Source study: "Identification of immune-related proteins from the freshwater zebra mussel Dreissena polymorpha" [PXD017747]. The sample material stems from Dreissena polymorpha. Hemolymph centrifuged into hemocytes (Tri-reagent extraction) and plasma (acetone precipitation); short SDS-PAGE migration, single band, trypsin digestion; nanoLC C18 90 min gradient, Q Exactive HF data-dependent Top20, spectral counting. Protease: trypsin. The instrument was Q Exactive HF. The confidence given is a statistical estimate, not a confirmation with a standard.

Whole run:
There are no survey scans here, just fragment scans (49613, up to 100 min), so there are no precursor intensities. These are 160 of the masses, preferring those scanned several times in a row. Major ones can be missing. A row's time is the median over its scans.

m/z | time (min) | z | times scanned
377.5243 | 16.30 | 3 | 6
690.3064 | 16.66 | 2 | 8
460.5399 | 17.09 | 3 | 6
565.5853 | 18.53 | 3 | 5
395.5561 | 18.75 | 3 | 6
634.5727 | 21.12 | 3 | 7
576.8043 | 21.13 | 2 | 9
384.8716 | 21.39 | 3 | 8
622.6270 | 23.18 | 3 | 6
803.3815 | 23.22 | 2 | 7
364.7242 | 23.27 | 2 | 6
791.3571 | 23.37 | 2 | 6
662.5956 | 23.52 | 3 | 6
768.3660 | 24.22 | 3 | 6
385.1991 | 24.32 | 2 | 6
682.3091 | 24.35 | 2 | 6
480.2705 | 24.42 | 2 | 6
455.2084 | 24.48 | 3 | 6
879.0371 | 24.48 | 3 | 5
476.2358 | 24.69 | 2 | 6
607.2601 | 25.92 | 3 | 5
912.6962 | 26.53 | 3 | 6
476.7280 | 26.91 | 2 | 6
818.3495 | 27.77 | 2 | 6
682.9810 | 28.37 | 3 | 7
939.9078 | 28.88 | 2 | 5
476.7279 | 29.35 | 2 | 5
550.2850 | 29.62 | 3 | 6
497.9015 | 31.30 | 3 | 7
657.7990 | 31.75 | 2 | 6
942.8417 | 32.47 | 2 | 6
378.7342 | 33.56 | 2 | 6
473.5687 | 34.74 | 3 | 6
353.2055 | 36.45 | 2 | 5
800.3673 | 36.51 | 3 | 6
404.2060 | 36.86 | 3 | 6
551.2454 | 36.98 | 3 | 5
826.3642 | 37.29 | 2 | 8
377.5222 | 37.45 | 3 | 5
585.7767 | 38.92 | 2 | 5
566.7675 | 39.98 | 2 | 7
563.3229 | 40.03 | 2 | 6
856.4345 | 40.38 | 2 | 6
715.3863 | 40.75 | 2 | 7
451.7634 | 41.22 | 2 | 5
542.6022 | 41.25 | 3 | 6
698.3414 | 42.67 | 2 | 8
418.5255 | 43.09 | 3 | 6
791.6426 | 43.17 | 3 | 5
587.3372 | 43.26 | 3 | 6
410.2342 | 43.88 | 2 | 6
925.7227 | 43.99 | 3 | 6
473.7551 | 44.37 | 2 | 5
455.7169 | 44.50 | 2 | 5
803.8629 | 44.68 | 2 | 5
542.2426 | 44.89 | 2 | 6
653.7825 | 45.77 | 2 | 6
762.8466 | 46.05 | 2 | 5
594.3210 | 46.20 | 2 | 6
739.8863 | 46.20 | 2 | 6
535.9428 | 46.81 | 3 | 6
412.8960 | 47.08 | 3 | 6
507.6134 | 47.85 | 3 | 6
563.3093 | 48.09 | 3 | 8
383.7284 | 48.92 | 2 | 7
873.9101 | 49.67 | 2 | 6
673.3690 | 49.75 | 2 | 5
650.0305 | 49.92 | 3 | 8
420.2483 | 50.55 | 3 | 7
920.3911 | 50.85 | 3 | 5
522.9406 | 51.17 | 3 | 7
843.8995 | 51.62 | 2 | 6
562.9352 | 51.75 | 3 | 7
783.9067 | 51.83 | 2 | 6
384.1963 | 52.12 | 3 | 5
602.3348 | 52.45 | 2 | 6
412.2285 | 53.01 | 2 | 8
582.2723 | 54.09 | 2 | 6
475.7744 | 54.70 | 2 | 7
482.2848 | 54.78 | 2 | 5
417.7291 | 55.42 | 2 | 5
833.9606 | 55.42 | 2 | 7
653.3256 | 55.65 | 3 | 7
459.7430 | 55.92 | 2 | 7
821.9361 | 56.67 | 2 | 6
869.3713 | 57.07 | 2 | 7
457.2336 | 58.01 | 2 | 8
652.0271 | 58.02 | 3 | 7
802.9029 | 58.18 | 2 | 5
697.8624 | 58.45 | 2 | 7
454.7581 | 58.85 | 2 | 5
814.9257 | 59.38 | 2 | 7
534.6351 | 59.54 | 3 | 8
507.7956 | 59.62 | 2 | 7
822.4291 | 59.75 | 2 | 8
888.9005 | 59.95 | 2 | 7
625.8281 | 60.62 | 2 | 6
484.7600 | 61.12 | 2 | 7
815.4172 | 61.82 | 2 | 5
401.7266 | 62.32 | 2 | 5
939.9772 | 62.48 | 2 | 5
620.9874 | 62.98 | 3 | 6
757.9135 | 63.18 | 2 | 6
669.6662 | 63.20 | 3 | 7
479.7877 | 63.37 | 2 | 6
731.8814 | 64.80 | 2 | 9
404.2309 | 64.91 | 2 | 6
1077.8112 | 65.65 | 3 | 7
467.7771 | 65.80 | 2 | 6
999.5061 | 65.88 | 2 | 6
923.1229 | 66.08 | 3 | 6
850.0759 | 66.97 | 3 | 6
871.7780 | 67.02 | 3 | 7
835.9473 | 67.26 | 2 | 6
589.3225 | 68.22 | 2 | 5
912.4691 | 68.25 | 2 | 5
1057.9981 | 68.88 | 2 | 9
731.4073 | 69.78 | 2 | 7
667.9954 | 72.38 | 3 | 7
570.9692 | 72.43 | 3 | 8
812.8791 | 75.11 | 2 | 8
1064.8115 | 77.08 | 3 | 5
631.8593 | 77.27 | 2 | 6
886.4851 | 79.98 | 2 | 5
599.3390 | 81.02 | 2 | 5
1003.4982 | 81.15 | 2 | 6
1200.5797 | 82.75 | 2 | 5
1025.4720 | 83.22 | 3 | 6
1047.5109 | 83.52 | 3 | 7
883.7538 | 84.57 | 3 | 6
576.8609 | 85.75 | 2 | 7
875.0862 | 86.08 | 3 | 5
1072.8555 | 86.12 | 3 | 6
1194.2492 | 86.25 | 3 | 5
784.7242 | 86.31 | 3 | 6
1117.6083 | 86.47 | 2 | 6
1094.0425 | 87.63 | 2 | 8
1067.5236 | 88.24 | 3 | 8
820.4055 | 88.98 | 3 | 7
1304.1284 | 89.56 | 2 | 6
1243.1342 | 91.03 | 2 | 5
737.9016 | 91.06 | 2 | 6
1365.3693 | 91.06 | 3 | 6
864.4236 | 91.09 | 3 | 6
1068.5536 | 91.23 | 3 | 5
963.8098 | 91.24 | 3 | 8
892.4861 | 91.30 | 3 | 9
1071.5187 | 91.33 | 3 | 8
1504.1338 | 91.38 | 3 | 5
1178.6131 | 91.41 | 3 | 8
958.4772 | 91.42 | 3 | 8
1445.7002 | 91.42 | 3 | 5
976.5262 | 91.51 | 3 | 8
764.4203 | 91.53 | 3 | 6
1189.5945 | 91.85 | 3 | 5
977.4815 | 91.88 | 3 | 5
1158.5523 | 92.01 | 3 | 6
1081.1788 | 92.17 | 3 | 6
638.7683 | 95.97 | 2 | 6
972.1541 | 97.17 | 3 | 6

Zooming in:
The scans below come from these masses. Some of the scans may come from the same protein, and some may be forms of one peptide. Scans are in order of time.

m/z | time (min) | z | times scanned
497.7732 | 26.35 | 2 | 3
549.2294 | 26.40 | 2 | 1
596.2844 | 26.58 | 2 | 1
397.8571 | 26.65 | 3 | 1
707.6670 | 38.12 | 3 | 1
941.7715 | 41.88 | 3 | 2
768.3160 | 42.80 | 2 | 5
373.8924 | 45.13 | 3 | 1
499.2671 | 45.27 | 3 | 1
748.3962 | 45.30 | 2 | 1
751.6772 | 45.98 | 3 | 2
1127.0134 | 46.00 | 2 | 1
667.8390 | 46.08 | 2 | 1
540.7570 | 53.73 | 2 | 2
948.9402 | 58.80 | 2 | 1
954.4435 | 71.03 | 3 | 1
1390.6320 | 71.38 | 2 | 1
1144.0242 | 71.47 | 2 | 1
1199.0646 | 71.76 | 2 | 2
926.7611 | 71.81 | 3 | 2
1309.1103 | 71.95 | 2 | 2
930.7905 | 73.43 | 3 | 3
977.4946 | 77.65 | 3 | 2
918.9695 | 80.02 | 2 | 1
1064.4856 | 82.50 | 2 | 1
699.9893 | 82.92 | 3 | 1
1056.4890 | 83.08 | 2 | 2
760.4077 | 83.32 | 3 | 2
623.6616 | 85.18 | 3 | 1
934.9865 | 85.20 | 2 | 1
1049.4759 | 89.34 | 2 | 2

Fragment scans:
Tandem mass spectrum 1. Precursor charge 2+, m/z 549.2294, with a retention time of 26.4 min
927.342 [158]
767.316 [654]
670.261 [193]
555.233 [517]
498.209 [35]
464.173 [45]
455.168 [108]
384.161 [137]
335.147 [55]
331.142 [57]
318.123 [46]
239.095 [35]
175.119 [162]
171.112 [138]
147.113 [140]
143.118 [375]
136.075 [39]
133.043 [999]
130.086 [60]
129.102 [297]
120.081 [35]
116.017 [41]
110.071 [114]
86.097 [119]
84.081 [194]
Fragment assignments: 175.119 = y1, 335.147 = y2, 498.209 = y3, 555.233 = y4, 670.261 = y5, 767.316 = y6, 384.161 = y6^2+, 927.342 = y7, 464.173 = y7^2+, 171.112 = b2, 331.142 = b3, 318.123 = y2-17, 455.168 = y7-18^2+, 143.118 = a2, 133.043 = imm C(cam), 136.075 = imm Y
ID: AVC[+57.0215]PDGYC[+57.0215]R
Confidence: 99%
Close rivals: none close
From: C-type lectin domain-containing protein (DPMN_099169, A0A9D4LF39)

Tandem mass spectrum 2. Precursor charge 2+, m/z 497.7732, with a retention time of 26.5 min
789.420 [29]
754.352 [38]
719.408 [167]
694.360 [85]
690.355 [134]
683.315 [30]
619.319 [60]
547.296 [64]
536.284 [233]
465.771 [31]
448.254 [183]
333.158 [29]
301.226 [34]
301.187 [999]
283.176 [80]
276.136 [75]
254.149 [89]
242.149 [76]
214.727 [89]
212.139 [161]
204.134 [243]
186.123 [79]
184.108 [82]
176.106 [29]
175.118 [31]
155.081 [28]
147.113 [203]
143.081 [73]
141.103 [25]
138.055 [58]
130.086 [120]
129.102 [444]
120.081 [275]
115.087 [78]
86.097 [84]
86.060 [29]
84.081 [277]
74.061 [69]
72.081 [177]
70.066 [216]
Fragment assignments: 147.113 = y1, 204.134 = y2, 301.187 = y3, 448.254 = y4, 719.408 = y7, 276.136 = b2, 333.158 = b3, 547.296 = b5, 694.360 = b6, 129.102 = y1-18, 130.086 = y1-17, 186.123 = y2-18, 283.176 = y3-18, 212.139 = b2-64, 465.771 = prec-64^2+, 155.081 = int(PG), 70.066 = imm P, 74.061 = imm T, 84.081 = imm K-17, 86.097 = imm L/I, 120.081 = imm F
ID: M[+15.9949]KGTIFPGK
Confidence: 99%
Close rivals: none close
From: C-type lectin domain-containing protein (DPMN_099169, A0A9D4LF39)
Another precursor seems to contribute: AAVAM[+15.9949]PYTR, charge 2, m/z 498.25; its peaks: 143.081 = b2, 175.118 = y1, 242.149 = b3, 536.284 = y4, 683.315 = y5, 754.352 = y6

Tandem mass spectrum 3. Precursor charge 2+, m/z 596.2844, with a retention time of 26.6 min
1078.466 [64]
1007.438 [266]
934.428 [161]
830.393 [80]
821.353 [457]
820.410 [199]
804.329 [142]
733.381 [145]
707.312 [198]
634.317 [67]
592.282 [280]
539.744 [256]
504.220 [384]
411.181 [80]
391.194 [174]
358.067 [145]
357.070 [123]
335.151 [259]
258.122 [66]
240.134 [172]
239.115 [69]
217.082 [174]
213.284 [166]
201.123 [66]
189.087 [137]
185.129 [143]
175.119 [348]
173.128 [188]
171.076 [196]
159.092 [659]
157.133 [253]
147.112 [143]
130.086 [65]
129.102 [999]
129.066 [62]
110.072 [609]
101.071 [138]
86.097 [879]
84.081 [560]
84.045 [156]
Fragment assignments: 175.119 = y1, 335.151 = y2, 592.282 = y4, 707.312 = y5, 821.353 = y6, 411.181 = y6^2+, 1007.438 = y7, 504.220 = y7^2+, 1078.466 = y8, 539.744 = y8^2+, 185.129 = b2, 804.329 = y6-17, 157.133 = a2, 258.122 = int(AW), 84.045 = imm E-18, 84.081 = imm K-17, 86.097 = imm L/I, 159.092 = imm W
ID: IAWNDKEC[+57.0215]R
Confidence: 99%
Close rivals: none close
From: Propionyl-CoA carboxylase alpha chain, mitochondrial (DPMN_138067, A0A9D4JEA1)

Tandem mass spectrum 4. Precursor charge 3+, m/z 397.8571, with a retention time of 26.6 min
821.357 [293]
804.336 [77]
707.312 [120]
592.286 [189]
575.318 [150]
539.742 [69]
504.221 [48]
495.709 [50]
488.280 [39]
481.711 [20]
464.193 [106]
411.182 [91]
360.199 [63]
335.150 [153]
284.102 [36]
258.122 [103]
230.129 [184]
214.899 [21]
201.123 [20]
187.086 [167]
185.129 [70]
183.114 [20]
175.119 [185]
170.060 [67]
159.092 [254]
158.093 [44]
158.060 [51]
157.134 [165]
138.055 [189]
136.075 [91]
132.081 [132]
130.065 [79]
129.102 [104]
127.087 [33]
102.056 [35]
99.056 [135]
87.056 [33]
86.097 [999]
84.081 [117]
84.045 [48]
The same neutral mass as scan 3, in a different charge state and at about the same time. Shared peaks include scan 3's y1, y2, y4, y5, y6, y6^2+, y7^2+ and y8^2+.
Fragment assignments: 175.119 = y1, 335.150 = y2, 464.193 = y3, 592.286 = y4, 707.312 = y5, 821.357 = y6, 411.182 = y6^2+, 504.221 = y7^2+, 539.742 = y8^2+, 185.129 = b2, 158.093 = y1-17, 804.336 = y6-17, 495.709 = y7-17^2+, 157.134 = a2, 230.129 = int(AW-28), 258.122 = int(AW), 84.045 = imm E-18, 84.081 = imm K-17, 86.097 = imm L/I, 87.056 = imm N, 102.056 = imm E, 159.092 = imm W
ID: IAWNDKEC[+57.0215]R
Confidence: 99%
Close rivals: none close
From: Propionyl-CoA carboxylase alpha chain, mitochondrial (DPMN_138067, A0A9D4JEA1)

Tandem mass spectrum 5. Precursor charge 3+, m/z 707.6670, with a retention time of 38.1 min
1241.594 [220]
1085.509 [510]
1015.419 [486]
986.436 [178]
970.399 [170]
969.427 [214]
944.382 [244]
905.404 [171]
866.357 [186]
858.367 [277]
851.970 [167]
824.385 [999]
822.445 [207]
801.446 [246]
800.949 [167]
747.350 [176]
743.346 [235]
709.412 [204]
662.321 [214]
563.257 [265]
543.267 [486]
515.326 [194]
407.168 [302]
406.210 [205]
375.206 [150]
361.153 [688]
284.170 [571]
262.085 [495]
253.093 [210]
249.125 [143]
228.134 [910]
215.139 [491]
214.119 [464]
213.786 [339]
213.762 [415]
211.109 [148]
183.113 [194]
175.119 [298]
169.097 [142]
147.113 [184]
Fragment assignments: 147.113 = y1, 406.210 = y3, 543.267 = y4, 743.346 = y6, 858.367 = y7, 986.436 = y8, 1085.509 = y9, 1241.594 = y11, 747.350 = y13^2+, 824.385 = y15^2+, 214.119 = b2, 361.153 = b3, 969.427 = y8-17, 407.168 = int(PGHD), 563.257 = int(PGHDGV)
ID: VNM[+15.9949]IPGHDGVVQDAEHC[+57.0215]VK
Confidence: 99%
Close rivals: none close
From: Propionyl-CoA carboxylase alpha chain, mitochondrial (DPMN_138067, A0A9D4JEA1)

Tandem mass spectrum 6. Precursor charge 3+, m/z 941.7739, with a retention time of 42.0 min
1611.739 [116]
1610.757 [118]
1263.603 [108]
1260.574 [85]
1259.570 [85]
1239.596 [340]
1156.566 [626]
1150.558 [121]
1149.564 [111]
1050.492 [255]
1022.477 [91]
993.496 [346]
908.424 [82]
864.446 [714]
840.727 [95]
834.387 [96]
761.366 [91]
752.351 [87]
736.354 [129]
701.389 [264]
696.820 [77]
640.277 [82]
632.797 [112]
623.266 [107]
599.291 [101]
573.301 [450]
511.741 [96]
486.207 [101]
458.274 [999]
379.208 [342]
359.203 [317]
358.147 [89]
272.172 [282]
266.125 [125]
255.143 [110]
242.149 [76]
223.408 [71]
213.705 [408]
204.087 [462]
Fragment assignments: 272.172 = y2, 359.203 = y3, 458.274 = y4, 573.301 = y5, 701.389 = y6, 864.446 = y7, 993.496 = y8, 1156.566 = y9, 242.149 = b2, 379.208 = b3, 599.291 = b5, 736.354 = b6, 1050.492 = b8, 1149.564 = b9, 1263.603 = b10, 696.820 = b11^2+, 834.387 = b13^2+, 255.143 = y2-17, 1239.596 = y10-64, 752.351 = b12-17^2+, 266.125 = int(QH), 486.207 = int(QHGY), 1150.558 = b9 isotope
ID: IQHGYHQWVNEQM[+15.9949]YEYKDVSPR
Confidence: 99%
Close rivals: none close
From: a variant or close relative of C-type lectin domain-containing protein (DPMN_099169, A0A9D4LF39)

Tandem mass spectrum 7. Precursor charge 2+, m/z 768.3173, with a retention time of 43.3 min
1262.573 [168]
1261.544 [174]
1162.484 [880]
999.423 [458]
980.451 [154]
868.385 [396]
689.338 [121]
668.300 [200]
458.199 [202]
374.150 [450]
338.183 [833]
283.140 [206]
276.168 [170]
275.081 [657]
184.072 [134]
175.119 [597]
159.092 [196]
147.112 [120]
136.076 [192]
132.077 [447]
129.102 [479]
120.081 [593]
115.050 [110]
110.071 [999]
Fragment assignments: 175.119 = y1, 338.183 = y2, 668.300 = y5, 868.385 = y7, 999.423 = y8, 1162.484 = y9, 1261.544 = y10, 275.081 = b2, 374.150 = b3, 136.076 = imm Y
ID: NC[+57.0215]VYMAESQDYR
Confidence: 99%
Close rivals: none close
From: a variant or close relative of C-type lectin domain-containing protein (DPMN_099169, A0A9D4LF39)

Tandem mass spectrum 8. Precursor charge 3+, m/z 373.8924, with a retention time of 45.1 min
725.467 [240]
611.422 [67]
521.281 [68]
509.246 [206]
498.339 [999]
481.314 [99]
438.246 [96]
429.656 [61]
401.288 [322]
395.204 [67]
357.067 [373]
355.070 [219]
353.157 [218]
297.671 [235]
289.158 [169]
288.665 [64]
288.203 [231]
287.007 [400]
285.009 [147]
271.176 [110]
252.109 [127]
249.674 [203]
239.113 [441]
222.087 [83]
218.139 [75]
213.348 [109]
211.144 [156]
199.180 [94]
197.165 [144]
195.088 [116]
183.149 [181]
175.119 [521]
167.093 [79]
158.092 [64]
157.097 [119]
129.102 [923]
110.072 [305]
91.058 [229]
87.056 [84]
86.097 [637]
Fragment assignments: 175.119 = y1, 288.203 = y2, 401.288 = y3, 498.339 = y4, 249.674 = y4^2+, 611.422 = y5, 725.467 = y6, 157.097 = b2, 395.204 = b4, 509.246 = b5, 158.092 = y1-17, 271.176 = y2-17, 481.314 = y4-17, 129.102 = a2, 183.149 = int(IP-28), 211.144 = int(IP), 239.113 = int(TH), 252.109 = int(HN), 353.157 = int(THN), 86.097 = imm L/I, 87.056 = imm N, 110.072 = imm H
ID: GVTHNIPLLR
Confidence: 99%
Close rivals: none close
From: Propionyl-CoA carboxylase alpha chain, mitochondrial (DPMN_138067, A0A9D4JEA1)

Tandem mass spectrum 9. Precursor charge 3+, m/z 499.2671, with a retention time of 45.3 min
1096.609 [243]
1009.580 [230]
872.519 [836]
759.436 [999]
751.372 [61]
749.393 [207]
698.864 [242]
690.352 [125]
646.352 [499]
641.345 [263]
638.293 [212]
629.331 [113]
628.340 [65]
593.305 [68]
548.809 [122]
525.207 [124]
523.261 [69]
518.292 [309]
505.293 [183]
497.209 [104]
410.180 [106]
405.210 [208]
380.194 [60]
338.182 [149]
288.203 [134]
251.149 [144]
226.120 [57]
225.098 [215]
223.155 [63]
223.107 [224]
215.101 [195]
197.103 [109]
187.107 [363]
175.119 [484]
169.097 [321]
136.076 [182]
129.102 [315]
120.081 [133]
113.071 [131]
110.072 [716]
Fragment assignments: 175.119 = y1, 405.210 = y3, 518.292 = y4, 646.352 = y5, 759.436 = y6, 872.519 = y7, 1009.580 = y8, 505.293 = y8^2+, 1096.609 = y9, 548.809 = y9^2+, 641.345 = y11^2+, 698.864 = y12^2+, 215.101 = b2, 628.340 = y5-18, 629.331 = y5-17, 690.352 = y12-17^2+, 187.107 = a2, 197.103 = int(SH-28), 223.155 = int(HL-28), 225.098 = int(SH), 251.149 = int(HL), 338.182 = int(SHL), 410.180 = int(GQSH), 110.072 = imm H
ID: VDGQSHLIQLTER
Confidence: 99%
Close rivals: none close
From: Propionyl-CoA carboxylase alpha chain, mitochondrial (DPMN_138067, A0A9D4JEA1)

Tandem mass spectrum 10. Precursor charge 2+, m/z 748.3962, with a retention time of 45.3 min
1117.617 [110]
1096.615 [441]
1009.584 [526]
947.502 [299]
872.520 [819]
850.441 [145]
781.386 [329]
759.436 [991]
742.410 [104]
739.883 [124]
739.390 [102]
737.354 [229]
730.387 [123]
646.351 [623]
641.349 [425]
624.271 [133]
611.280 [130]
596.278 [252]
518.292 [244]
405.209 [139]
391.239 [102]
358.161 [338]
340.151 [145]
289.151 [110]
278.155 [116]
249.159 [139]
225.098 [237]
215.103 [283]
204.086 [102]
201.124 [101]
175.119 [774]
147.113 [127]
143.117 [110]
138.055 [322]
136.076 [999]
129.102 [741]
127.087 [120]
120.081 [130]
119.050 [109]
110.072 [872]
Same neutral mass as scan 9, at another charge and at about the same time. Shared peaks include scan 9's y3, y4, y5, y6, y7, y8, y9 and y11^2+.
Fragment assignments: 175.119 = y1, 405.209 = y3, 518.292 = y4, 646.351 = y5, 759.436 = y6, 872.520 = y7, 1009.584 = y8, 1096.615 = y9, 641.349 = y11^2+, 215.103 = b2, 624.271 = b6, 737.354 = b7, 850.441 = b8, 742.410 = y6-17, 596.278 = a6, 739.390 = prec-18^2+, 739.883 = prec-17^2+, 225.098 = int(SH), 110.072 = imm H
ID: VDGQSHLIQLTER
Confidence: 99%
Close rivals: none close
From: Propionyl-CoA carboxylase alpha chain, mitochondrial (DPMN_138067, A0A9D4JEA1)

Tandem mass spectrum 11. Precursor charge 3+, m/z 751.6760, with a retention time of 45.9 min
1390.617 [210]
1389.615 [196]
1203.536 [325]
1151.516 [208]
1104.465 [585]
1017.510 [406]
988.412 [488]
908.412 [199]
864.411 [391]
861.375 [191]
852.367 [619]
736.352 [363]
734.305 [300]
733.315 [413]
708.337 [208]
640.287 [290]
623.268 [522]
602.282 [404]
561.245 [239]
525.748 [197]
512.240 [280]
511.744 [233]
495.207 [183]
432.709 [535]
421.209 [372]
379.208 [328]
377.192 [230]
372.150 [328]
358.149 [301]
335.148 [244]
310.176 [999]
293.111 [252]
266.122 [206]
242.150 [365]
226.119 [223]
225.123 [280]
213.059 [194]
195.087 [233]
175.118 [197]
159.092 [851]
Relative to scan 6, this peptide measures about 570.29 Da lighter. Recurring here: that scan's b2, b3 and b6.
Fragment assignments: 310.176 = y2, 602.282 = y4, 861.375 = y6, 1104.465 = y8, 1203.536 = y9, 1389.615 = y10, 242.150 = b2, 379.208 = b3, 736.352 = b6, 864.411 = b7, 432.709 = b7^2+, 525.748 = b8^2+, 421.209 = y3-18, 225.123 = b2-17, 195.087 = int(HG), 266.122 = int(QH), 293.111 = int(YE), 358.149 = int(HGY), 372.150 = int(NEQ), 495.207 = int(HGYH), 159.092 = imm W, 1390.617 = y10 isotope
ID: IQHGYHQWVNEQMYEYK
Confidence: 99%
Close rivals: none close
From: C-type lectin domain-containing protein (DPMN_099169, A0A9D4LF39)

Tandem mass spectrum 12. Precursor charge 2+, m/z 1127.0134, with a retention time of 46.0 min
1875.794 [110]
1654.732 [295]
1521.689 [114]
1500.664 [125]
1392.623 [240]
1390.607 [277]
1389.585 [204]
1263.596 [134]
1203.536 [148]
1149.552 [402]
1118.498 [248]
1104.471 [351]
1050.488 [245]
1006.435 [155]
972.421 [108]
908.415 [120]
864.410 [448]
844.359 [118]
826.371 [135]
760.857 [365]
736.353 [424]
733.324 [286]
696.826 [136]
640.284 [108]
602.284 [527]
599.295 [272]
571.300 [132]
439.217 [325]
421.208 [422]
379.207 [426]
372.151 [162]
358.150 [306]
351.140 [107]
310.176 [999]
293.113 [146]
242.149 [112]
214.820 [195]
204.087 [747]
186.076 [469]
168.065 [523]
Same neutral mass as scan 11, at another charge and at about the same time. The peaks in common include that scan's b2, b3, b6, b7, y2, y4, y8 and y9.
Fragment assignments: 310.176 = y2, 439.217 = y3, 602.284 = y4, 733.324 = y5, 1104.471 = y8, 1203.536 = y9, 1654.732 = y12, 1006.435 = y15^2+, 242.149 = b2, 379.207 = b3, 599.295 = b5, 736.353 = b6, 864.410 = b7, 1050.488 = b8, 1149.552 = b9, 1263.596 = b10, 1392.623 = b11, 696.826 = b11^2+, 760.857 = b12^2+, 826.371 = b13^2+, 972.421 = b15^2+, 421.208 = y3-18, 844.359 = y6-17, 1500.664 = y11-17, 571.300 = a5, 1118.498 = prec-17^2+, 293.113 = int(YE), 358.150 = int(HGY), 372.151 = int(NEQ)
ID: IQHGYHQWVNEQMYEYK
Confidence: 99%
Close rivals: none close
From: C-type lectin domain-containing protein (DPMN_099169, A0A9D4LF39)

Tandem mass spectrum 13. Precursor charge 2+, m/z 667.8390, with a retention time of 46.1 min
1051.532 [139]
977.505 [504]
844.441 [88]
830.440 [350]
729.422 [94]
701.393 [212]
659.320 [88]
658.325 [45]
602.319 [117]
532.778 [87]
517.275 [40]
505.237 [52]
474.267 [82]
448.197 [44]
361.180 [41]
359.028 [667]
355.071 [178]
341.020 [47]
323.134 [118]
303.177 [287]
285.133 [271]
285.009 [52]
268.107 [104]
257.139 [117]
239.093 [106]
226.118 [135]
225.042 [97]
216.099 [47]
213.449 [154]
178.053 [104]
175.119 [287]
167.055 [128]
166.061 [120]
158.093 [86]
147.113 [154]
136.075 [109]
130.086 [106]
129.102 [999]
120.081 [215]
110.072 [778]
Fragment assignments: 175.119 = y1, 361.180 = y3, 474.267 = y4, 602.319 = y5, 701.393 = y6, 830.440 = y7, 977.505 = y8, 505.237 = b4, 158.093 = y1-17, 659.320 = prec-17^2+, 120.081 = imm F
ID: DNKFEVQIGER
Confidence: 99%
Close rivals: none close
From: Propionyl-CoA carboxylase alpha chain, mitochondrial (DPMN_138067, A0A9D4JEA1)

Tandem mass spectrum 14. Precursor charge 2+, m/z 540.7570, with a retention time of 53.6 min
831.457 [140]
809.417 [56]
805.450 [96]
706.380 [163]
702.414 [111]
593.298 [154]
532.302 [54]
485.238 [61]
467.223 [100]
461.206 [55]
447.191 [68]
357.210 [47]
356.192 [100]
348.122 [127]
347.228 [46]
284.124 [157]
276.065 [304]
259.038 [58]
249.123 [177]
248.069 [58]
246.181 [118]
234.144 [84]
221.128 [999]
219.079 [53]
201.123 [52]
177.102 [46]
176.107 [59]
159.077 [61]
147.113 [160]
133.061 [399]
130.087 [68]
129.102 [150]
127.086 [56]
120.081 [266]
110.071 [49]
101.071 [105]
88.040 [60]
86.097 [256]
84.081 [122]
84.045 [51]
Fragment assignments: no ion series assigned
ID: unknown

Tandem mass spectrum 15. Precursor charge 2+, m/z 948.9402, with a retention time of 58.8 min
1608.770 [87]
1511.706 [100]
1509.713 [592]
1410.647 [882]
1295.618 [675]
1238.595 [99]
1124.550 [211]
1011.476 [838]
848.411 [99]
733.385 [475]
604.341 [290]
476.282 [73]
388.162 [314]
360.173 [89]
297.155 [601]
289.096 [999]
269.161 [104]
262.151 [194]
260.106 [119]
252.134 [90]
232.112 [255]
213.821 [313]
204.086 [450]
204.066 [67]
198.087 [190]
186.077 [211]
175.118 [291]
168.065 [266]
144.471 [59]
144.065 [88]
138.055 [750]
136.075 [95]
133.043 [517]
Fragment assignments: 175.118 = y1, 262.151 = y2, 476.282 = y4, 604.341 = y6, 733.385 = y7, 848.411 = y8, 1011.476 = y9, 1124.550 = y10, 1238.595 = y11, 1295.618 = y12, 1410.647 = y13, 1509.713 = y14, 1608.770 = y15, 289.096 = b3, 388.162 = b4, 232.112 = int(C[+57.0215]V-28), 260.106 = int(C[+57.0215]V), 133.043 = imm C(cam), 136.075 = imm Y
ID: GAC[+57.0215]VVDGNIYDEGATISR
Confidence: 99%
Close rivals: none close
From: Uncharacterized protein (DPMN_026335, A0A9D4LSD1)

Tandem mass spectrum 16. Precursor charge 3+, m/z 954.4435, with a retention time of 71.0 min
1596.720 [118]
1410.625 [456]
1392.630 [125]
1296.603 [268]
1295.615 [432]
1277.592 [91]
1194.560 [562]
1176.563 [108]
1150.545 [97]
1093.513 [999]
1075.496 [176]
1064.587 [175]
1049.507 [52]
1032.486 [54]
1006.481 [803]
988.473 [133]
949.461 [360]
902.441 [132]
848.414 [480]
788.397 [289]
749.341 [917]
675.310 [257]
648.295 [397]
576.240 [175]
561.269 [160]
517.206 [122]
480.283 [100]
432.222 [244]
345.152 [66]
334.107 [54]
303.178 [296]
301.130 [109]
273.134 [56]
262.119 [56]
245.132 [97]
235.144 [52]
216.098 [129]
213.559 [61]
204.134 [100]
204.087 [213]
Fragment assignments: 303.178 = y3, 432.222 = y4, 561.269 = y5, 648.295 = y6, 749.341 = y7, 848.414 = y8, 949.461 = y9, 1006.481 = y10, 1093.513 = y11, 1194.560 = y12, 334.107 = b3, 988.473 = y10-18, 1075.496 = y11-18, 216.098 = int(TN), 262.119 = int(NF), 273.134 = int(NW-28), 301.130 = int(NW), 517.206 = int(TNWD)
ID: MSDKKALNFTNWDN[+0.9840]TSGTVTSEEGAR with an M+1 precursor
Confidence: 30%
Close rivals: MSDKKALNFTN[+0.9840]WDNTSGTVTSEEGAR with an M+1 precursor (confidence 25%); MSDKKALN[+0.9840]FTNWDNTSGTVTSEEGAR with an M+1 precursor (confidence 20%); MSDKKALNFTNWDNTSGTVTSEEGAR with an M+2 precursor (confidence 10%)
From: a variant or close relative of C-type lectin domain-containing protein (DPMN_099169, A0A9D4LF39)

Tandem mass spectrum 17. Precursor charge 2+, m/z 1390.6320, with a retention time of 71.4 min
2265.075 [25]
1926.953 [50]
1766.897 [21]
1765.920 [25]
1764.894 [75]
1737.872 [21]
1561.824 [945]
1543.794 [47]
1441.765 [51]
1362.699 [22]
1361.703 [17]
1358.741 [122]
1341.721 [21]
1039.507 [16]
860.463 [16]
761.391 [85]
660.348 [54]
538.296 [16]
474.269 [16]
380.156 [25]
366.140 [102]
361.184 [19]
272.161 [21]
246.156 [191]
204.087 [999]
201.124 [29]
Fragment assignments: 246.156 = y2, 361.184 = y3, 474.269 = y4, 660.348 = y5, 761.391 = y6, 860.463 = y7, 201.124 = b2, 272.161 = b3, 204.087 = HexNAc oxonium, 366.140 = HexHexNAc oxonium, 1358.741 = Y0, 1561.824 = Y1, 1764.894 = Y2, 1926.953 = Y3
ID: TVALN[+1419.5022]VTWIDAR with an M+2 precursor
Confidence: 90%
Close rivals: none close
From: C-type lectin domain-containing protein (DPMN_099169, A0A9D4LF39)

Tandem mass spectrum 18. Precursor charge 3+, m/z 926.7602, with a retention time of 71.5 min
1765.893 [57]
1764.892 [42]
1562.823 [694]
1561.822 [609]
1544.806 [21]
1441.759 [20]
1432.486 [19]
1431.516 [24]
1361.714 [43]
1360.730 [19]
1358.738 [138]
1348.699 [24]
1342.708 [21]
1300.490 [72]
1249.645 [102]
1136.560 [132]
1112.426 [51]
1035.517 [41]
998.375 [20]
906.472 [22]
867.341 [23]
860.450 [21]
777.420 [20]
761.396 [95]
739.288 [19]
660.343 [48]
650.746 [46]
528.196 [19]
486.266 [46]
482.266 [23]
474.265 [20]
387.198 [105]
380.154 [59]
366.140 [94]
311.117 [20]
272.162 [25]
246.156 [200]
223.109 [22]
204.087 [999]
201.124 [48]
Fragment assignments: 246.156 = y2, 474.265 = y4, 660.343 = y5, 761.396 = y6, 860.450 = y7, 201.124 = b2, 272.162 = b3, 482.266 = b5-17, 204.087 = HexNAc oxonium, 366.140 = HexHexNAc oxonium, 528.196 = Hex2HexNAc oxonium, 1358.738 = Y0, 1561.822 = Y1, 1764.892 = Y2, 1562.823 = Y1 isotope, 1765.893 = Y2 isotope
ID: TVALNVTWIDAR with an N-glycan of about 1420 Da, composition not settled
Confidence: 90%
Close rivals: none close
From: C-type lectin domain-containing protein (DPMN_099169, A0A9D4LF39)

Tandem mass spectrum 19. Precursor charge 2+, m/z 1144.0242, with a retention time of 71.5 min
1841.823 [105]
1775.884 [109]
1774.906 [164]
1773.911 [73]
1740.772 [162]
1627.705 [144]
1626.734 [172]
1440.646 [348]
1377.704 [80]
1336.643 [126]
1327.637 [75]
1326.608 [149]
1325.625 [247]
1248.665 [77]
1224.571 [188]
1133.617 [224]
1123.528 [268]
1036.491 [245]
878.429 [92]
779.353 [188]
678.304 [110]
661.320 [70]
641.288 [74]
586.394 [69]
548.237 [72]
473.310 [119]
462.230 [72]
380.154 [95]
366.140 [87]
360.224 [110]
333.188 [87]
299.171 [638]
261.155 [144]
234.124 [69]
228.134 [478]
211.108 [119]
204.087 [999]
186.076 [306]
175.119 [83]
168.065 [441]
Fragment assignments: 175.119 = y1, 333.188 = y3, 462.230 = y4, 678.304 = y6, 779.353 = y7, 878.429 = y8, 1036.491 = y10, 1123.528 = y11, 1224.571 = y12, 1325.625 = y13, 1440.646 = y14, 1626.734 = y15, 1740.772 = y16, 1841.823 = y17, 299.171 = b3, 228.134 = int(LN)
ID: ALNFTNWDTTSGTVTSEESAR
Confidence: 99%
Close rivals: none close
From: a variant or close relative of C-type lectin domain-containing protein (DPMN_099169, A0A9D4LF39)

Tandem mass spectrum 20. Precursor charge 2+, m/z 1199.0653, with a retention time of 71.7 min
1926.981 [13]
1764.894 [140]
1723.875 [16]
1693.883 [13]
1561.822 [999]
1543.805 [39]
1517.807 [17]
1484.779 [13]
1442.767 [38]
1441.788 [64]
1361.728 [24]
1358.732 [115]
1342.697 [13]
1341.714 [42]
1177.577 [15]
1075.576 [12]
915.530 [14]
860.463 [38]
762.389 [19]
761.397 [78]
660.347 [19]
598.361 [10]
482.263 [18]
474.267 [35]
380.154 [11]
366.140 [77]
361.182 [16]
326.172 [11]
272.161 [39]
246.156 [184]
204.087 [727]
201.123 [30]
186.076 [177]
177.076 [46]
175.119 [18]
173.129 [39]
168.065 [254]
Fragment assignments: 175.119 = y1, 246.156 = y2, 361.182 = y3, 474.267 = y4, 660.347 = y5, 761.397 = y6, 860.463 = y7, 201.123 = b2, 272.161 = b3, 598.361 = b6, 482.263 = b5-17, 173.129 = a2, 168.065 = HexNAc-2H2O oxonium, 186.076 = HexNAc-H2O oxonium, 204.087 = HexNAc oxonium, 366.140 = HexHexNAc oxonium, 1358.732 = Y0, 1561.822 = Y1, 1764.894 = Y2
ID: TVALNVTWIDAR plus an N-glycan near 1038 Da; its composition is open
Confidence: 90%
Close rivals: none close
From: C-type lectin domain-containing protein (DPMN_099169, A0A9D4LF39)

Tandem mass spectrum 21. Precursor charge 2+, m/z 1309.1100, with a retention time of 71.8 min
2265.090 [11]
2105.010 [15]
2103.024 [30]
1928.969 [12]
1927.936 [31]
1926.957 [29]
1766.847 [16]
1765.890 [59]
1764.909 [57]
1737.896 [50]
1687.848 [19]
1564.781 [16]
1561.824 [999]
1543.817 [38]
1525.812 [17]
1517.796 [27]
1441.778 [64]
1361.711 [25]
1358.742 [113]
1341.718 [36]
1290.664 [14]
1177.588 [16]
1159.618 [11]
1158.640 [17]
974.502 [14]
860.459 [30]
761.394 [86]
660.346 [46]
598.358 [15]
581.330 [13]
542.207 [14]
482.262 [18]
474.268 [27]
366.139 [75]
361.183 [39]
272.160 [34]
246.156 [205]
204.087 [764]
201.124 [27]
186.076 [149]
Fragment assignments: 246.156 = y2, 361.183 = y3, 474.268 = y4, 660.346 = y5, 761.394 = y6, 860.459 = y7, 974.502 = y8, 201.124 = b2, 272.160 = b3, 598.358 = b6, 482.262 = b5-17, 581.330 = b6-17, 186.076 = HexNAc-H2O oxonium, 204.087 = HexNAc oxonium, 366.139 = HexHexNAc oxonium, 1358.742 = Y0, 1561.824 = Y1, 1764.909 = Y2, 1926.957 = Y3
ID: TVALN[+1257.4494]VTWIDAR with an M+1 precursor
Confidence: 90%
Close rivals: none close
From: C-type lectin domain-containing protein (DPMN_099169, A0A9D4LF39)

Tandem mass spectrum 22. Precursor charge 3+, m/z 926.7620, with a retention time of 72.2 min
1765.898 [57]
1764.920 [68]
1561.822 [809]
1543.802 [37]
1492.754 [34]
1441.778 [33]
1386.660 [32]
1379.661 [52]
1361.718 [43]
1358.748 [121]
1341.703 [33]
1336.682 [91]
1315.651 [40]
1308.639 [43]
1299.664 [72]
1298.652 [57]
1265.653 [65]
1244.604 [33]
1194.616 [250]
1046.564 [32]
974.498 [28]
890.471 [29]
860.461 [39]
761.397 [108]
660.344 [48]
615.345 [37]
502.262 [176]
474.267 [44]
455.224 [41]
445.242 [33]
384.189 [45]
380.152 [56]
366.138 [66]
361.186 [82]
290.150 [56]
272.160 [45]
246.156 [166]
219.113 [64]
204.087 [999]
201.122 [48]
Fragment assignments: 246.156 = y2, 361.186 = y3, 474.267 = y4, 660.344 = y5, 761.397 = y6, 860.461 = y7, 974.498 = y8, 201.122 = b2, 272.160 = b3, 204.087 = HexNAc oxonium, 366.138 = HexHexNAc oxonium, 1358.748 = Y0, 1561.822 = Y1, 1764.920 = Y2
ID: TVALNVTWIDAR plus an N-glycan near 1420 Da; its composition is open
Confidence: 90%
Close rivals: none close
From: C-type lectin domain-containing protein (DPMN_099169, A0A9D4LF39)

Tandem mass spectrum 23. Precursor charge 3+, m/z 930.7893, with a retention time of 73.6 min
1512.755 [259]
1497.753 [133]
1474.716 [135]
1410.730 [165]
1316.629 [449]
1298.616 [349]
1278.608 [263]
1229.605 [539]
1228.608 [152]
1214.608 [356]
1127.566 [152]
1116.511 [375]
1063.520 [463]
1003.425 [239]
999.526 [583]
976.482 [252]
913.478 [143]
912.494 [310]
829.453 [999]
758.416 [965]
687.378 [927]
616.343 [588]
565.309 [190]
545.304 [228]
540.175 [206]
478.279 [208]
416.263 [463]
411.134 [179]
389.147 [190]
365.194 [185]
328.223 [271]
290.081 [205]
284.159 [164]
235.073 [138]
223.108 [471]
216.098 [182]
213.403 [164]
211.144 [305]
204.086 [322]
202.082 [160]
Fragment assignments: 416.263 = y4, 545.304 = y5, 616.343 = y6, 687.378 = y7, 758.416 = y8, 829.453 = y9, 976.482 = y10, 1063.520 = y11, 1278.608 = y13, 1474.716 = y15, 411.134 = b3, 540.175 = b4, 1003.425 = b9, 1116.511 = b10, 1229.605 = b11, 1316.629 = b12, 1512.755 = b14, 912.494 = y10-64, 999.526 = y11-64, 1214.608 = y13-64, 1410.730 = y15-64, 1298.616 = b12-18, 223.108 = a2, 216.098 = int(SQ), 235.073 = int(SM[+15.9949]), 284.159 = int(SPV), 290.081 = int(C[+57.0215]E), 365.194 = int(LGGH), 389.147 = int(C[+57.0215]EV)
ID: SYC[+57.0215]EVLGGHLLSPVSQSM[+15.9949]AAAAEGALR
Confidence: 99%
Close rivals: none close
From: a variant or close relative of C-type lectin domain-containing protein (DPMN_099169, A0A9D4LF39)

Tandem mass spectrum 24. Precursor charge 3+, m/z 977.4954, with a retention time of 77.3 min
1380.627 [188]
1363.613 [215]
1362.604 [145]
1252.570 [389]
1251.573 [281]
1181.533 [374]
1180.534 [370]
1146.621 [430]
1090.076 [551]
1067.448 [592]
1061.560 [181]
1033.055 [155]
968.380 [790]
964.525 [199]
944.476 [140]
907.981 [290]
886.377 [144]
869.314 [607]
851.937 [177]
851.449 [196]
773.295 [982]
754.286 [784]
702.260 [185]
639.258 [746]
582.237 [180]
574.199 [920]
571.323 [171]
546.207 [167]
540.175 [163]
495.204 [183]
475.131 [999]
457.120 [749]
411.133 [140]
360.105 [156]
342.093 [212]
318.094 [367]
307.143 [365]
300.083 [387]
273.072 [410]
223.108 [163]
Fragment assignments: 851.449 = y17^2+, 907.981 = y18^2+, 964.525 = y19^2+, 1033.055 = y20^2+, 1061.560 = y21^2+, 1090.076 = y22^2+, 1146.621 = y23^2+, 411.133 = b3, 540.175 = b4, 223.108 = a2
ID: SYC[+57.0215]EVLGGHLLSPVSQSMAAAAEGALRR
Confidence: 90%
Close rivals: none close
From: a variant or close relative of C-type lectin domain-containing protein (DPMN_099169, A0A9D4LF39)

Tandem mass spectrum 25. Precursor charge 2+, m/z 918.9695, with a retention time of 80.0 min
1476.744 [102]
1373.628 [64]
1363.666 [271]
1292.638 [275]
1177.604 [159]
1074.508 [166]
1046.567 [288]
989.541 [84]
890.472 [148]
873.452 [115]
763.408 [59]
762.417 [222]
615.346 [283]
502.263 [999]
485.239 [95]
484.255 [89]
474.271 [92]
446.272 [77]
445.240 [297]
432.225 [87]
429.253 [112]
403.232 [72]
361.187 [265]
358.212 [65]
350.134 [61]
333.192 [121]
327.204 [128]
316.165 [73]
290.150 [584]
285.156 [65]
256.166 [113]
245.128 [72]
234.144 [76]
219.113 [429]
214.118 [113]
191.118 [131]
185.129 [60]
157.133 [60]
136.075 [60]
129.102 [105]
Fragment assignments: 234.144 = y2, 445.240 = y4, 502.263 = y5, 615.346 = y6, 762.417 = y7, 890.472 = y8, 989.541 = y9, 1046.567 = y10, 1177.604 = y11, 1292.638 = y12, 1363.666 = y13, 1476.744 = y14, 219.113 = b2, 290.150 = b3, 361.187 = b4, 474.271 = b5, 129.102 = y1-18, 484.255 = y5-18, 485.239 = y5-17, 873.452 = y8-17, 191.118 = a2, 333.192 = a4, 157.133 = int(AL-28), 185.129 = int(AL), 214.118 = int(AAA), 256.166 = int(AAL), 285.156 = int(GVQ), 327.204 = int(AAAL), 432.225 = int(GVQF)
ID: FAAALADMGVQFIGPNSK
Confidence: 99%
Close rivals: none close
From: Propionyl-CoA carboxylase alpha chain, mitochondrial (DPMN_138067, A0A9D4JEA1)

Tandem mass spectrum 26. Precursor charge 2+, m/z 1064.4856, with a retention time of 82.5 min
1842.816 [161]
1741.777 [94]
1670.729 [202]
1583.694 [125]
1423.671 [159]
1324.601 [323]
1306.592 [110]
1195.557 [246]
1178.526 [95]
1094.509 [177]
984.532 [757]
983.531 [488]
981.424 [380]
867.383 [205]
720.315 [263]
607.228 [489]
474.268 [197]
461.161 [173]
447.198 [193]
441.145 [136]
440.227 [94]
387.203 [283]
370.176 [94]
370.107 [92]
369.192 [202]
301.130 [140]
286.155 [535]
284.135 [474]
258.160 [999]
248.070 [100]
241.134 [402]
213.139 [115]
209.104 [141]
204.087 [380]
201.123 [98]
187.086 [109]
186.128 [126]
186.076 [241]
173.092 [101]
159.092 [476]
Fragment assignments: 284.135 = y3, 447.198 = y4, 607.228 = y5, 720.315 = y6, 867.383 = y7, 981.424 = y8, 1094.509 = y9, 1195.557 = y10, 1324.601 = y11, 1423.671 = y12, 1583.694 = y13, 1670.729 = y14, 1741.777 = y15, 1842.816 = y16, 286.155 = b2, 387.203 = b3, 1178.526 = y10-17, 1306.592 = y11-18, 369.192 = b3-18, 440.227 = b4-18, 258.160 = a2, 173.092 = int(TA), 201.123 = int(VT), 209.104 = int(HA), 248.070 = int(SC[+57.0215]), 301.130 = int(YH), 461.161 = int(C[+57.0215]YH), 159.092 = imm W
ID: WVTASC[+57.0215]VETLNFLC[+57.0215]YHAG
Confidence: 99%
Close rivals: none close
From: a variant or close relative of C-type lectin domain-containing protein (DPMN_099169, A0A9D4LF39)

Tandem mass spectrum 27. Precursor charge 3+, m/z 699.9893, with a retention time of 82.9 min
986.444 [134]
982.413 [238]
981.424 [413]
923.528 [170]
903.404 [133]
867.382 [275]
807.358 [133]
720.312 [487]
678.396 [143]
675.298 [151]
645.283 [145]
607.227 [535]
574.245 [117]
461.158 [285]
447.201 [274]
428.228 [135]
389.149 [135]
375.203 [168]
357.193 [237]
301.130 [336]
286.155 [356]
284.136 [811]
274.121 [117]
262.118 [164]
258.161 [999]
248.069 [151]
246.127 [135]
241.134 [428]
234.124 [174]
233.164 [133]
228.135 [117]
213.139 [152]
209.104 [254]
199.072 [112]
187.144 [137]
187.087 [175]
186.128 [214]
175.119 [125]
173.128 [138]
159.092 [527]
Fragment assignments: 284.136 = y3, 447.201 = y4, 607.227 = y5, 720.312 = y6, 867.382 = y7, 981.424 = y8, 286.155 = b2, 357.193 = b3, 428.228 = b4, 675.298 = b6, 903.404 = b8, 986.444 = b9-18, 258.161 = a2, 209.104 = int(HA), 228.135 = int(IN), 234.124 = int(NF-28), 246.127 = int(LC[+57.0215]-28), 248.069 = int(SC[+57.0215]), 262.118 = int(NF), 274.121 = int(LC[+57.0215]), 301.130 = int(YH), 375.203 = int(INF), 389.149 = int(C[+57.0215]VE), 461.158 = int(C[+57.0215]YH), 574.245 = int(LC[+57.0215]YH), 159.092 = imm W
ID: WVAASC[+57.0215]VETINFLC[+57.0215]YHAG
Confidence: 99%
Close rivals: none close
From: a variant or close relative of C-type lectin domain-containing protein (DPMN_099169, A0A9D4LF39)

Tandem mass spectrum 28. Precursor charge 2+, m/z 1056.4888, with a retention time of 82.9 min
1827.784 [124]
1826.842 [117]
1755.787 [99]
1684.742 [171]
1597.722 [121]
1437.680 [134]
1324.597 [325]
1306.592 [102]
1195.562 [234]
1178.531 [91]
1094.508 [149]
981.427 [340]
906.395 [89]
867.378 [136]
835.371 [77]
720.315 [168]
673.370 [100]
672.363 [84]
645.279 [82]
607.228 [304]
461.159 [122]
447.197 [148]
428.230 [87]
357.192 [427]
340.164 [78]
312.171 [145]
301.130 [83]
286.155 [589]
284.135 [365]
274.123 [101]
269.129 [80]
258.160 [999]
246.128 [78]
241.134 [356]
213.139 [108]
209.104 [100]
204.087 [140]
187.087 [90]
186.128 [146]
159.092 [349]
Against scan 27, the neutral mass is about 14.02 Da heavier. Shared peaks include scan 27's b3, b4, y3, y4, y5, y6, y7 and y8.
Fragment assignments: 284.135 = y3, 447.197 = y4, 607.228 = y5, 720.315 = y6, 867.378 = y7, 981.427 = y8, 1094.508 = y9, 1195.562 = y10, 1324.597 = y11, 1597.722 = y13, 1684.742 = y14, 1755.787 = y15, 1826.842 = y16, 286.155 = b2, 357.192 = b3, 428.230 = b4, 1178.531 = y10-17, 1306.592 = y11-18, 258.160 = a2, 209.104 = int(HA), 246.128 = int(C[+71.0371]V-28), 274.123 = int(C[+71.0371]V), 301.130 = int(YH), 461.159 = int(C[+57.0215]YH), 159.092 = imm W
ID: WVAASC[+71.0371]VETINFLC[+57.0215]YHAG
Confidence: 75%
Close rivals: none close
From: a variant or close relative of C-type lectin domain-containing protein (DPMN_099169, A0A9D4LF39), if the peptide is right

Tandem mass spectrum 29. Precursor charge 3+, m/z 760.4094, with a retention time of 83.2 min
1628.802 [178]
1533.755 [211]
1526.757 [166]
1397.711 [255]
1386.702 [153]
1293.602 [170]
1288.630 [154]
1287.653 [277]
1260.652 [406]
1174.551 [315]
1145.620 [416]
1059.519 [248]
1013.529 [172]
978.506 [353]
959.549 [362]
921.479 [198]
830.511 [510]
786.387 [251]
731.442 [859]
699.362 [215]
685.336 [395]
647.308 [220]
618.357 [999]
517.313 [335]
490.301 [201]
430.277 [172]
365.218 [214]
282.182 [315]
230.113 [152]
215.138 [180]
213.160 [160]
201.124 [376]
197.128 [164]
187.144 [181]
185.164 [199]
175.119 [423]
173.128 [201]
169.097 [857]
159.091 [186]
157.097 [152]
Fragment assignments: 175.119 = y1, 430.277 = y4, 517.313 = y5, 618.357 = y6, 731.442 = y7, 830.511 = y8, 959.549 = y9, 1145.620 = y10, 1260.652 = y11, 1397.711 = y12, 699.362 = y12^2+, 1526.757 = y13, 921.479 = y16^2+, 1013.529 = y18^2+, 157.097 = b2, 169.097 = int(PA), 185.164 = int(VI-28), 187.144 = int(LT-28), 197.128 = int(VP), 213.160 = int(VI), 215.138 = int(LT), 282.182 = int(PAL), 159.091 = imm W
ID: GVPALTITEHDWEVITSGVVR
Confidence: 75%
Close rivals: none close

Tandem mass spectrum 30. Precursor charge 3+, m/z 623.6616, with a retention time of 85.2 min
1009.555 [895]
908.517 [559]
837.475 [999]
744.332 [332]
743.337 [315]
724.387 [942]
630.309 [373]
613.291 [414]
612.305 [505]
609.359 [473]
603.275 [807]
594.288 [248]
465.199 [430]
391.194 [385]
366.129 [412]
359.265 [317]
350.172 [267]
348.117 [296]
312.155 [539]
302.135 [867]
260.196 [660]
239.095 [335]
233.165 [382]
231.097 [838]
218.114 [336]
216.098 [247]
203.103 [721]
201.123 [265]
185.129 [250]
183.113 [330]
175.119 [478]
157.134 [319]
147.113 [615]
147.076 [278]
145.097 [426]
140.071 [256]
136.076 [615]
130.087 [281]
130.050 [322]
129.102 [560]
Fragment assignments: 147.113 = y1, 260.196 = y2, 359.265 = y3, 609.359 = y5, 724.387 = y6, 837.475 = y7, 1009.555 = y9, 231.097 = b2, 302.135 = b3, 630.309 = b6, 129.102 = y1-18, 130.087 = y1-17, 743.337 = b7-18, 203.103 = a2, 157.134 = int(AL-28), 183.113 = int(VT-18), 185.129 = int(AL), 201.123 = int(VT), 216.098 = int(NT), 348.117 = int(DSY-18), 350.172 = int(SYV), 366.129 = int(DSY), 465.199 = int(DSYV), 136.076 = imm Y
ID: TEALNTMVTALDSYVIK
Confidence: 99%
Close rivals: none close
From: Propionyl-CoA carboxylase alpha chain, mitochondrial (DPMN_138067, A0A9D4JEA1)

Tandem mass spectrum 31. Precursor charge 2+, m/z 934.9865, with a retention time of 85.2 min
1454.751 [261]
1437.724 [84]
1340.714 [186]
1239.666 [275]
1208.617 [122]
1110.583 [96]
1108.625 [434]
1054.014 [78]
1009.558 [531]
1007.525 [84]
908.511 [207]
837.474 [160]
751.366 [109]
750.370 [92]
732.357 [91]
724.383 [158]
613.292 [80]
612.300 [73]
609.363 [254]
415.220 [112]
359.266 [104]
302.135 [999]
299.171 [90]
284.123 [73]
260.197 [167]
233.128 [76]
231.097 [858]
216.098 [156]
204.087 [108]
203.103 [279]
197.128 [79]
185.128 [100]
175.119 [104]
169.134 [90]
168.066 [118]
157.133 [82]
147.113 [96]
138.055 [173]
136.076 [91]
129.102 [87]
Same neutral mass as scan 30, at another charge and at about the same time. The peaks in common include that scan's b3, y1, y2, y3, y5, y6, y7 and y9.
Fragment assignments: 147.113 = y1, 260.197 = y2, 359.266 = y3, 609.363 = y5, 724.383 = y6, 837.474 = y7, 908.511 = y8, 1009.558 = y9, 1108.625 = y10, 1239.666 = y11, 1340.714 = y12, 1454.751 = y13, 231.097 = b2, 302.135 = b3, 415.220 = b4, 129.102 = y1-18, 1437.724 = y13-17, 284.123 = b3-18, 612.300 = b6-18, 203.103 = a2, 157.133 = int(AL-28), 185.128 = int(AL), 216.098 = int(NT), 299.171 = int(ALN), 136.076 = imm Y
ID: TEALNTMVTALDSYVIK
Confidence: 99%
Close rivals: none close
From: Propionyl-CoA carboxylase alpha chain, mitochondrial (DPMN_138067, A0A9D4JEA1)

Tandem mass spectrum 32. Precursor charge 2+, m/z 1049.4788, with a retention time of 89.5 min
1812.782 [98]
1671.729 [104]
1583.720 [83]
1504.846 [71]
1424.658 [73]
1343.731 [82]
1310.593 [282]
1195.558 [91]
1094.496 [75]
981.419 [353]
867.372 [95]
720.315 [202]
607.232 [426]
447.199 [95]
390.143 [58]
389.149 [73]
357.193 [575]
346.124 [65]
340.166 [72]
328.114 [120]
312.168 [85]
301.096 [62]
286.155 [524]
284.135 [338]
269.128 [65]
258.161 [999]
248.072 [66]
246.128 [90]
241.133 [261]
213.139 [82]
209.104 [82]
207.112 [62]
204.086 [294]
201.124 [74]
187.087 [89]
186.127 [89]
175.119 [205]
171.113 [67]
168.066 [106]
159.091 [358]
The same neutral mass as scan 27, in a different charge state, but 7 min later. Shared peaks include scan 27's b2, b3, y3, y4, y5, y6, y7 and y8.
Fragment assignments: 284.135 = y3, 447.199 = y4, 607.232 = y5, 720.315 = y6, 867.372 = y7, 981.419 = y8, 1094.496 = y9, 1195.558 = y10, 1583.720 = y13, 1812.782 = y16, 286.155 = b2, 357.193 = b3, 258.161 = a2, 171.113 = int(VA), 209.104 = int(HA), 248.072 = int(SC[+57.0215]), 389.149 = int(C[+57.0215]VE), 390.143 = int(AASC[+57.0215]), 159.091 = imm W
ID: WVAASC[+57.0215]VETINFLC[+57.0215]YHAG
Confidence: 99%
Close rivals: none close
From: a variant or close relative of C-type lectin domain-containing protein (DPMN_099169, A0A9D4LF39)

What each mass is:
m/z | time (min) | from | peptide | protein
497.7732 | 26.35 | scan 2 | M[+15.9949]KGTIFPGK | C-type lectin domain-containing protein (A0A9D4LF39)
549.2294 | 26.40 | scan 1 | AVC[+57.0215]PDGYC[+57.0215]R | C-type lectin domain-containing protein (A0A9D4LF39)
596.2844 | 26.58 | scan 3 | IAWNDKEC[+57.0215]R | Propionyl-CoA carboxylase alpha chain, mitochondrial (A0A9D4JEA1)
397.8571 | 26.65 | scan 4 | IAWNDKEC[+57.0215]R | Propionyl-CoA carboxylase alpha chain, mitochondrial (A0A9D4JEA1)
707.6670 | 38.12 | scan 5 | VNM[+15.9949]IPGHDGVVQDAEHC[+57.0215]VK | Propionyl-CoA carboxylase alpha chain, mitochondrial (A0A9D4JEA1)
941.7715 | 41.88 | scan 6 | IQHGYHQWVNEQM[+15.9949]YEYKDVSPR | a variant or close relative of C-type lectin domain-containing protein (A0A9D4LF39)
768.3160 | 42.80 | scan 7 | NC[+57.0215]VYMAESQDYR | a variant or close relative of C-type lectin domain-containing protein (A0A9D4LF39)
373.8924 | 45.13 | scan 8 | GVTHNIPLLR | Propionyl-CoA carboxylase alpha chain, mitochondrial (A0A9D4JEA1)
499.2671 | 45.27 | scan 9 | VDGQSHLIQLTER | Propionyl-CoA carboxylase alpha chain, mitochondrial (A0A9D4JEA1)
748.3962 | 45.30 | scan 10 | VDGQSHLIQLTER | Propionyl-CoA carboxylase alpha chain, mitochondrial (A0A9D4JEA1)
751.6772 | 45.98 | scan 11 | IQHGYHQWVNEQMYEYK | C-type lectin domain-containing protein (A0A9D4LF39)
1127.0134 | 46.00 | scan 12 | IQHGYHQWVNEQMYEYK | C-type lectin domain-containing protein (A0A9D4LF39)
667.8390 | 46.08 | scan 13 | DNKFEVQIGER | Propionyl-CoA carboxylase alpha chain, mitochondrial (A0A9D4JEA1)
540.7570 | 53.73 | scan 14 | unlabelled | -
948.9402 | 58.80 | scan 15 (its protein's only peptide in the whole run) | GAC[+57.0215]VVDGNIYDEGATISR | Uncharacterized protein (A0A9D4LSD1) (rests on one peptide)
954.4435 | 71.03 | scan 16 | MSDKKALNFTNWDN[+0.9840]TSGTVTSEEGAR with an M+1 precursor (uncertain) | a variant or close relative of C-type lectin domain-containing protein (A0A9D4LF39)
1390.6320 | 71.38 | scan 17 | TVALN[+1419.5022]VTWIDAR with an M+2 precursor | C-type lectin domain-containing protein (A0A9D4LF39)
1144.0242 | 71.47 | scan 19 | ALNFTNWDTTSGTVTSEESAR | a variant or close relative of C-type lectin domain-containing protein (A0A9D4LF39)
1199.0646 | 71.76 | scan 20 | TVALNVTWIDAR with an N-glycan of about 1038 Da, composition not settled | C-type lectin domain-containing protein (A0A9D4LF39)
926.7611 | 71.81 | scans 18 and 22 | TVALNVTWIDAR plus an N-glycan near 1420 Da; its composition is open | C-type lectin domain-containing protein (A0A9D4LF39)
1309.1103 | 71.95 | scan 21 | TVALN[+1257.4494]VTWIDAR with an M+1 precursor | C-type lectin domain-containing protein (A0A9D4LF39)
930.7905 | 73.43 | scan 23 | SYC[+57.0215]EVLGGHLLSPVSQSM[+15.9949]AAAAEGALR | a variant or close relative of C-type lectin domain-containing protein (A0A9D4LF39)
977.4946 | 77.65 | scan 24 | SYC[+57.0215]EVLGGHLLSPVSQSMAAAAEGALRR | a variant or close relative of C-type lectin domain-containing protein (A0A9D4LF39)
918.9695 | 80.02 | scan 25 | FAAALADMGVQFIGPNSK | Propionyl-CoA carboxylase alpha chain, mitochondrial (A0A9D4JEA1)
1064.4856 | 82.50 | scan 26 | WVTASC[+57.0215]VETLNFLC[+57.0215]YHAG | a variant or close relative of C-type lectin domain-containing protein (A0A9D4LF39)
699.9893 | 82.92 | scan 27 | WVAASC[+57.0215]VETINFLC[+57.0215]YHAG | a variant or close relative of C-type lectin domain-containing protein (A0A9D4LF39)
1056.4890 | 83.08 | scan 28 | WVAASC[+71.0371]VETINFLC[+57.0215]YHAG (uncertain) | a variant or close relative of C-type lectin domain-containing protein (A0A9D4LF39), if the peptide is right
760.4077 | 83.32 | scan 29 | GVPALTITEHDWEVITSGVVR (uncertain) | -
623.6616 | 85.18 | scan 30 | TEALNTMVTALDSYVIK | Propionyl-CoA carboxylase alpha chain, mitochondrial (A0A9D4JEA1)
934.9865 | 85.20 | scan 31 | TEALNTMVTALDSYVIK | Propionyl-CoA carboxylase alpha chain, mitochondrial (A0A9D4JEA1)
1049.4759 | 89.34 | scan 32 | WVAASC[+57.0215]VETINFLC[+57.0215]YHAG | a variant or close relative of C-type lectin domain-containing protein (A0A9D4LF39)

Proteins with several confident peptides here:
- Scans 1, 2, 6, 7, 11, 12, 16, 17, 18, 19, 20, 21, 22, 23, 24, 26, 27 and 32: 12 peptides of C-type lectin domain-containing protein (DPMN_099169, A0A9D4LF39) or of its close relatives. Scan 28 may belong here too.
- Scans 3, 4, 5, 8, 9, 10, 13, 25, 30 and 31: 7 peptides of Propionyl-CoA carboxylase alpha chain, mitochondrial (DPMN_138067, A0A9D4JEA1). These scans cover residues 123-140, 160-178, 202-210, 431-457, 549-559 and 578-590 of its 699 residues.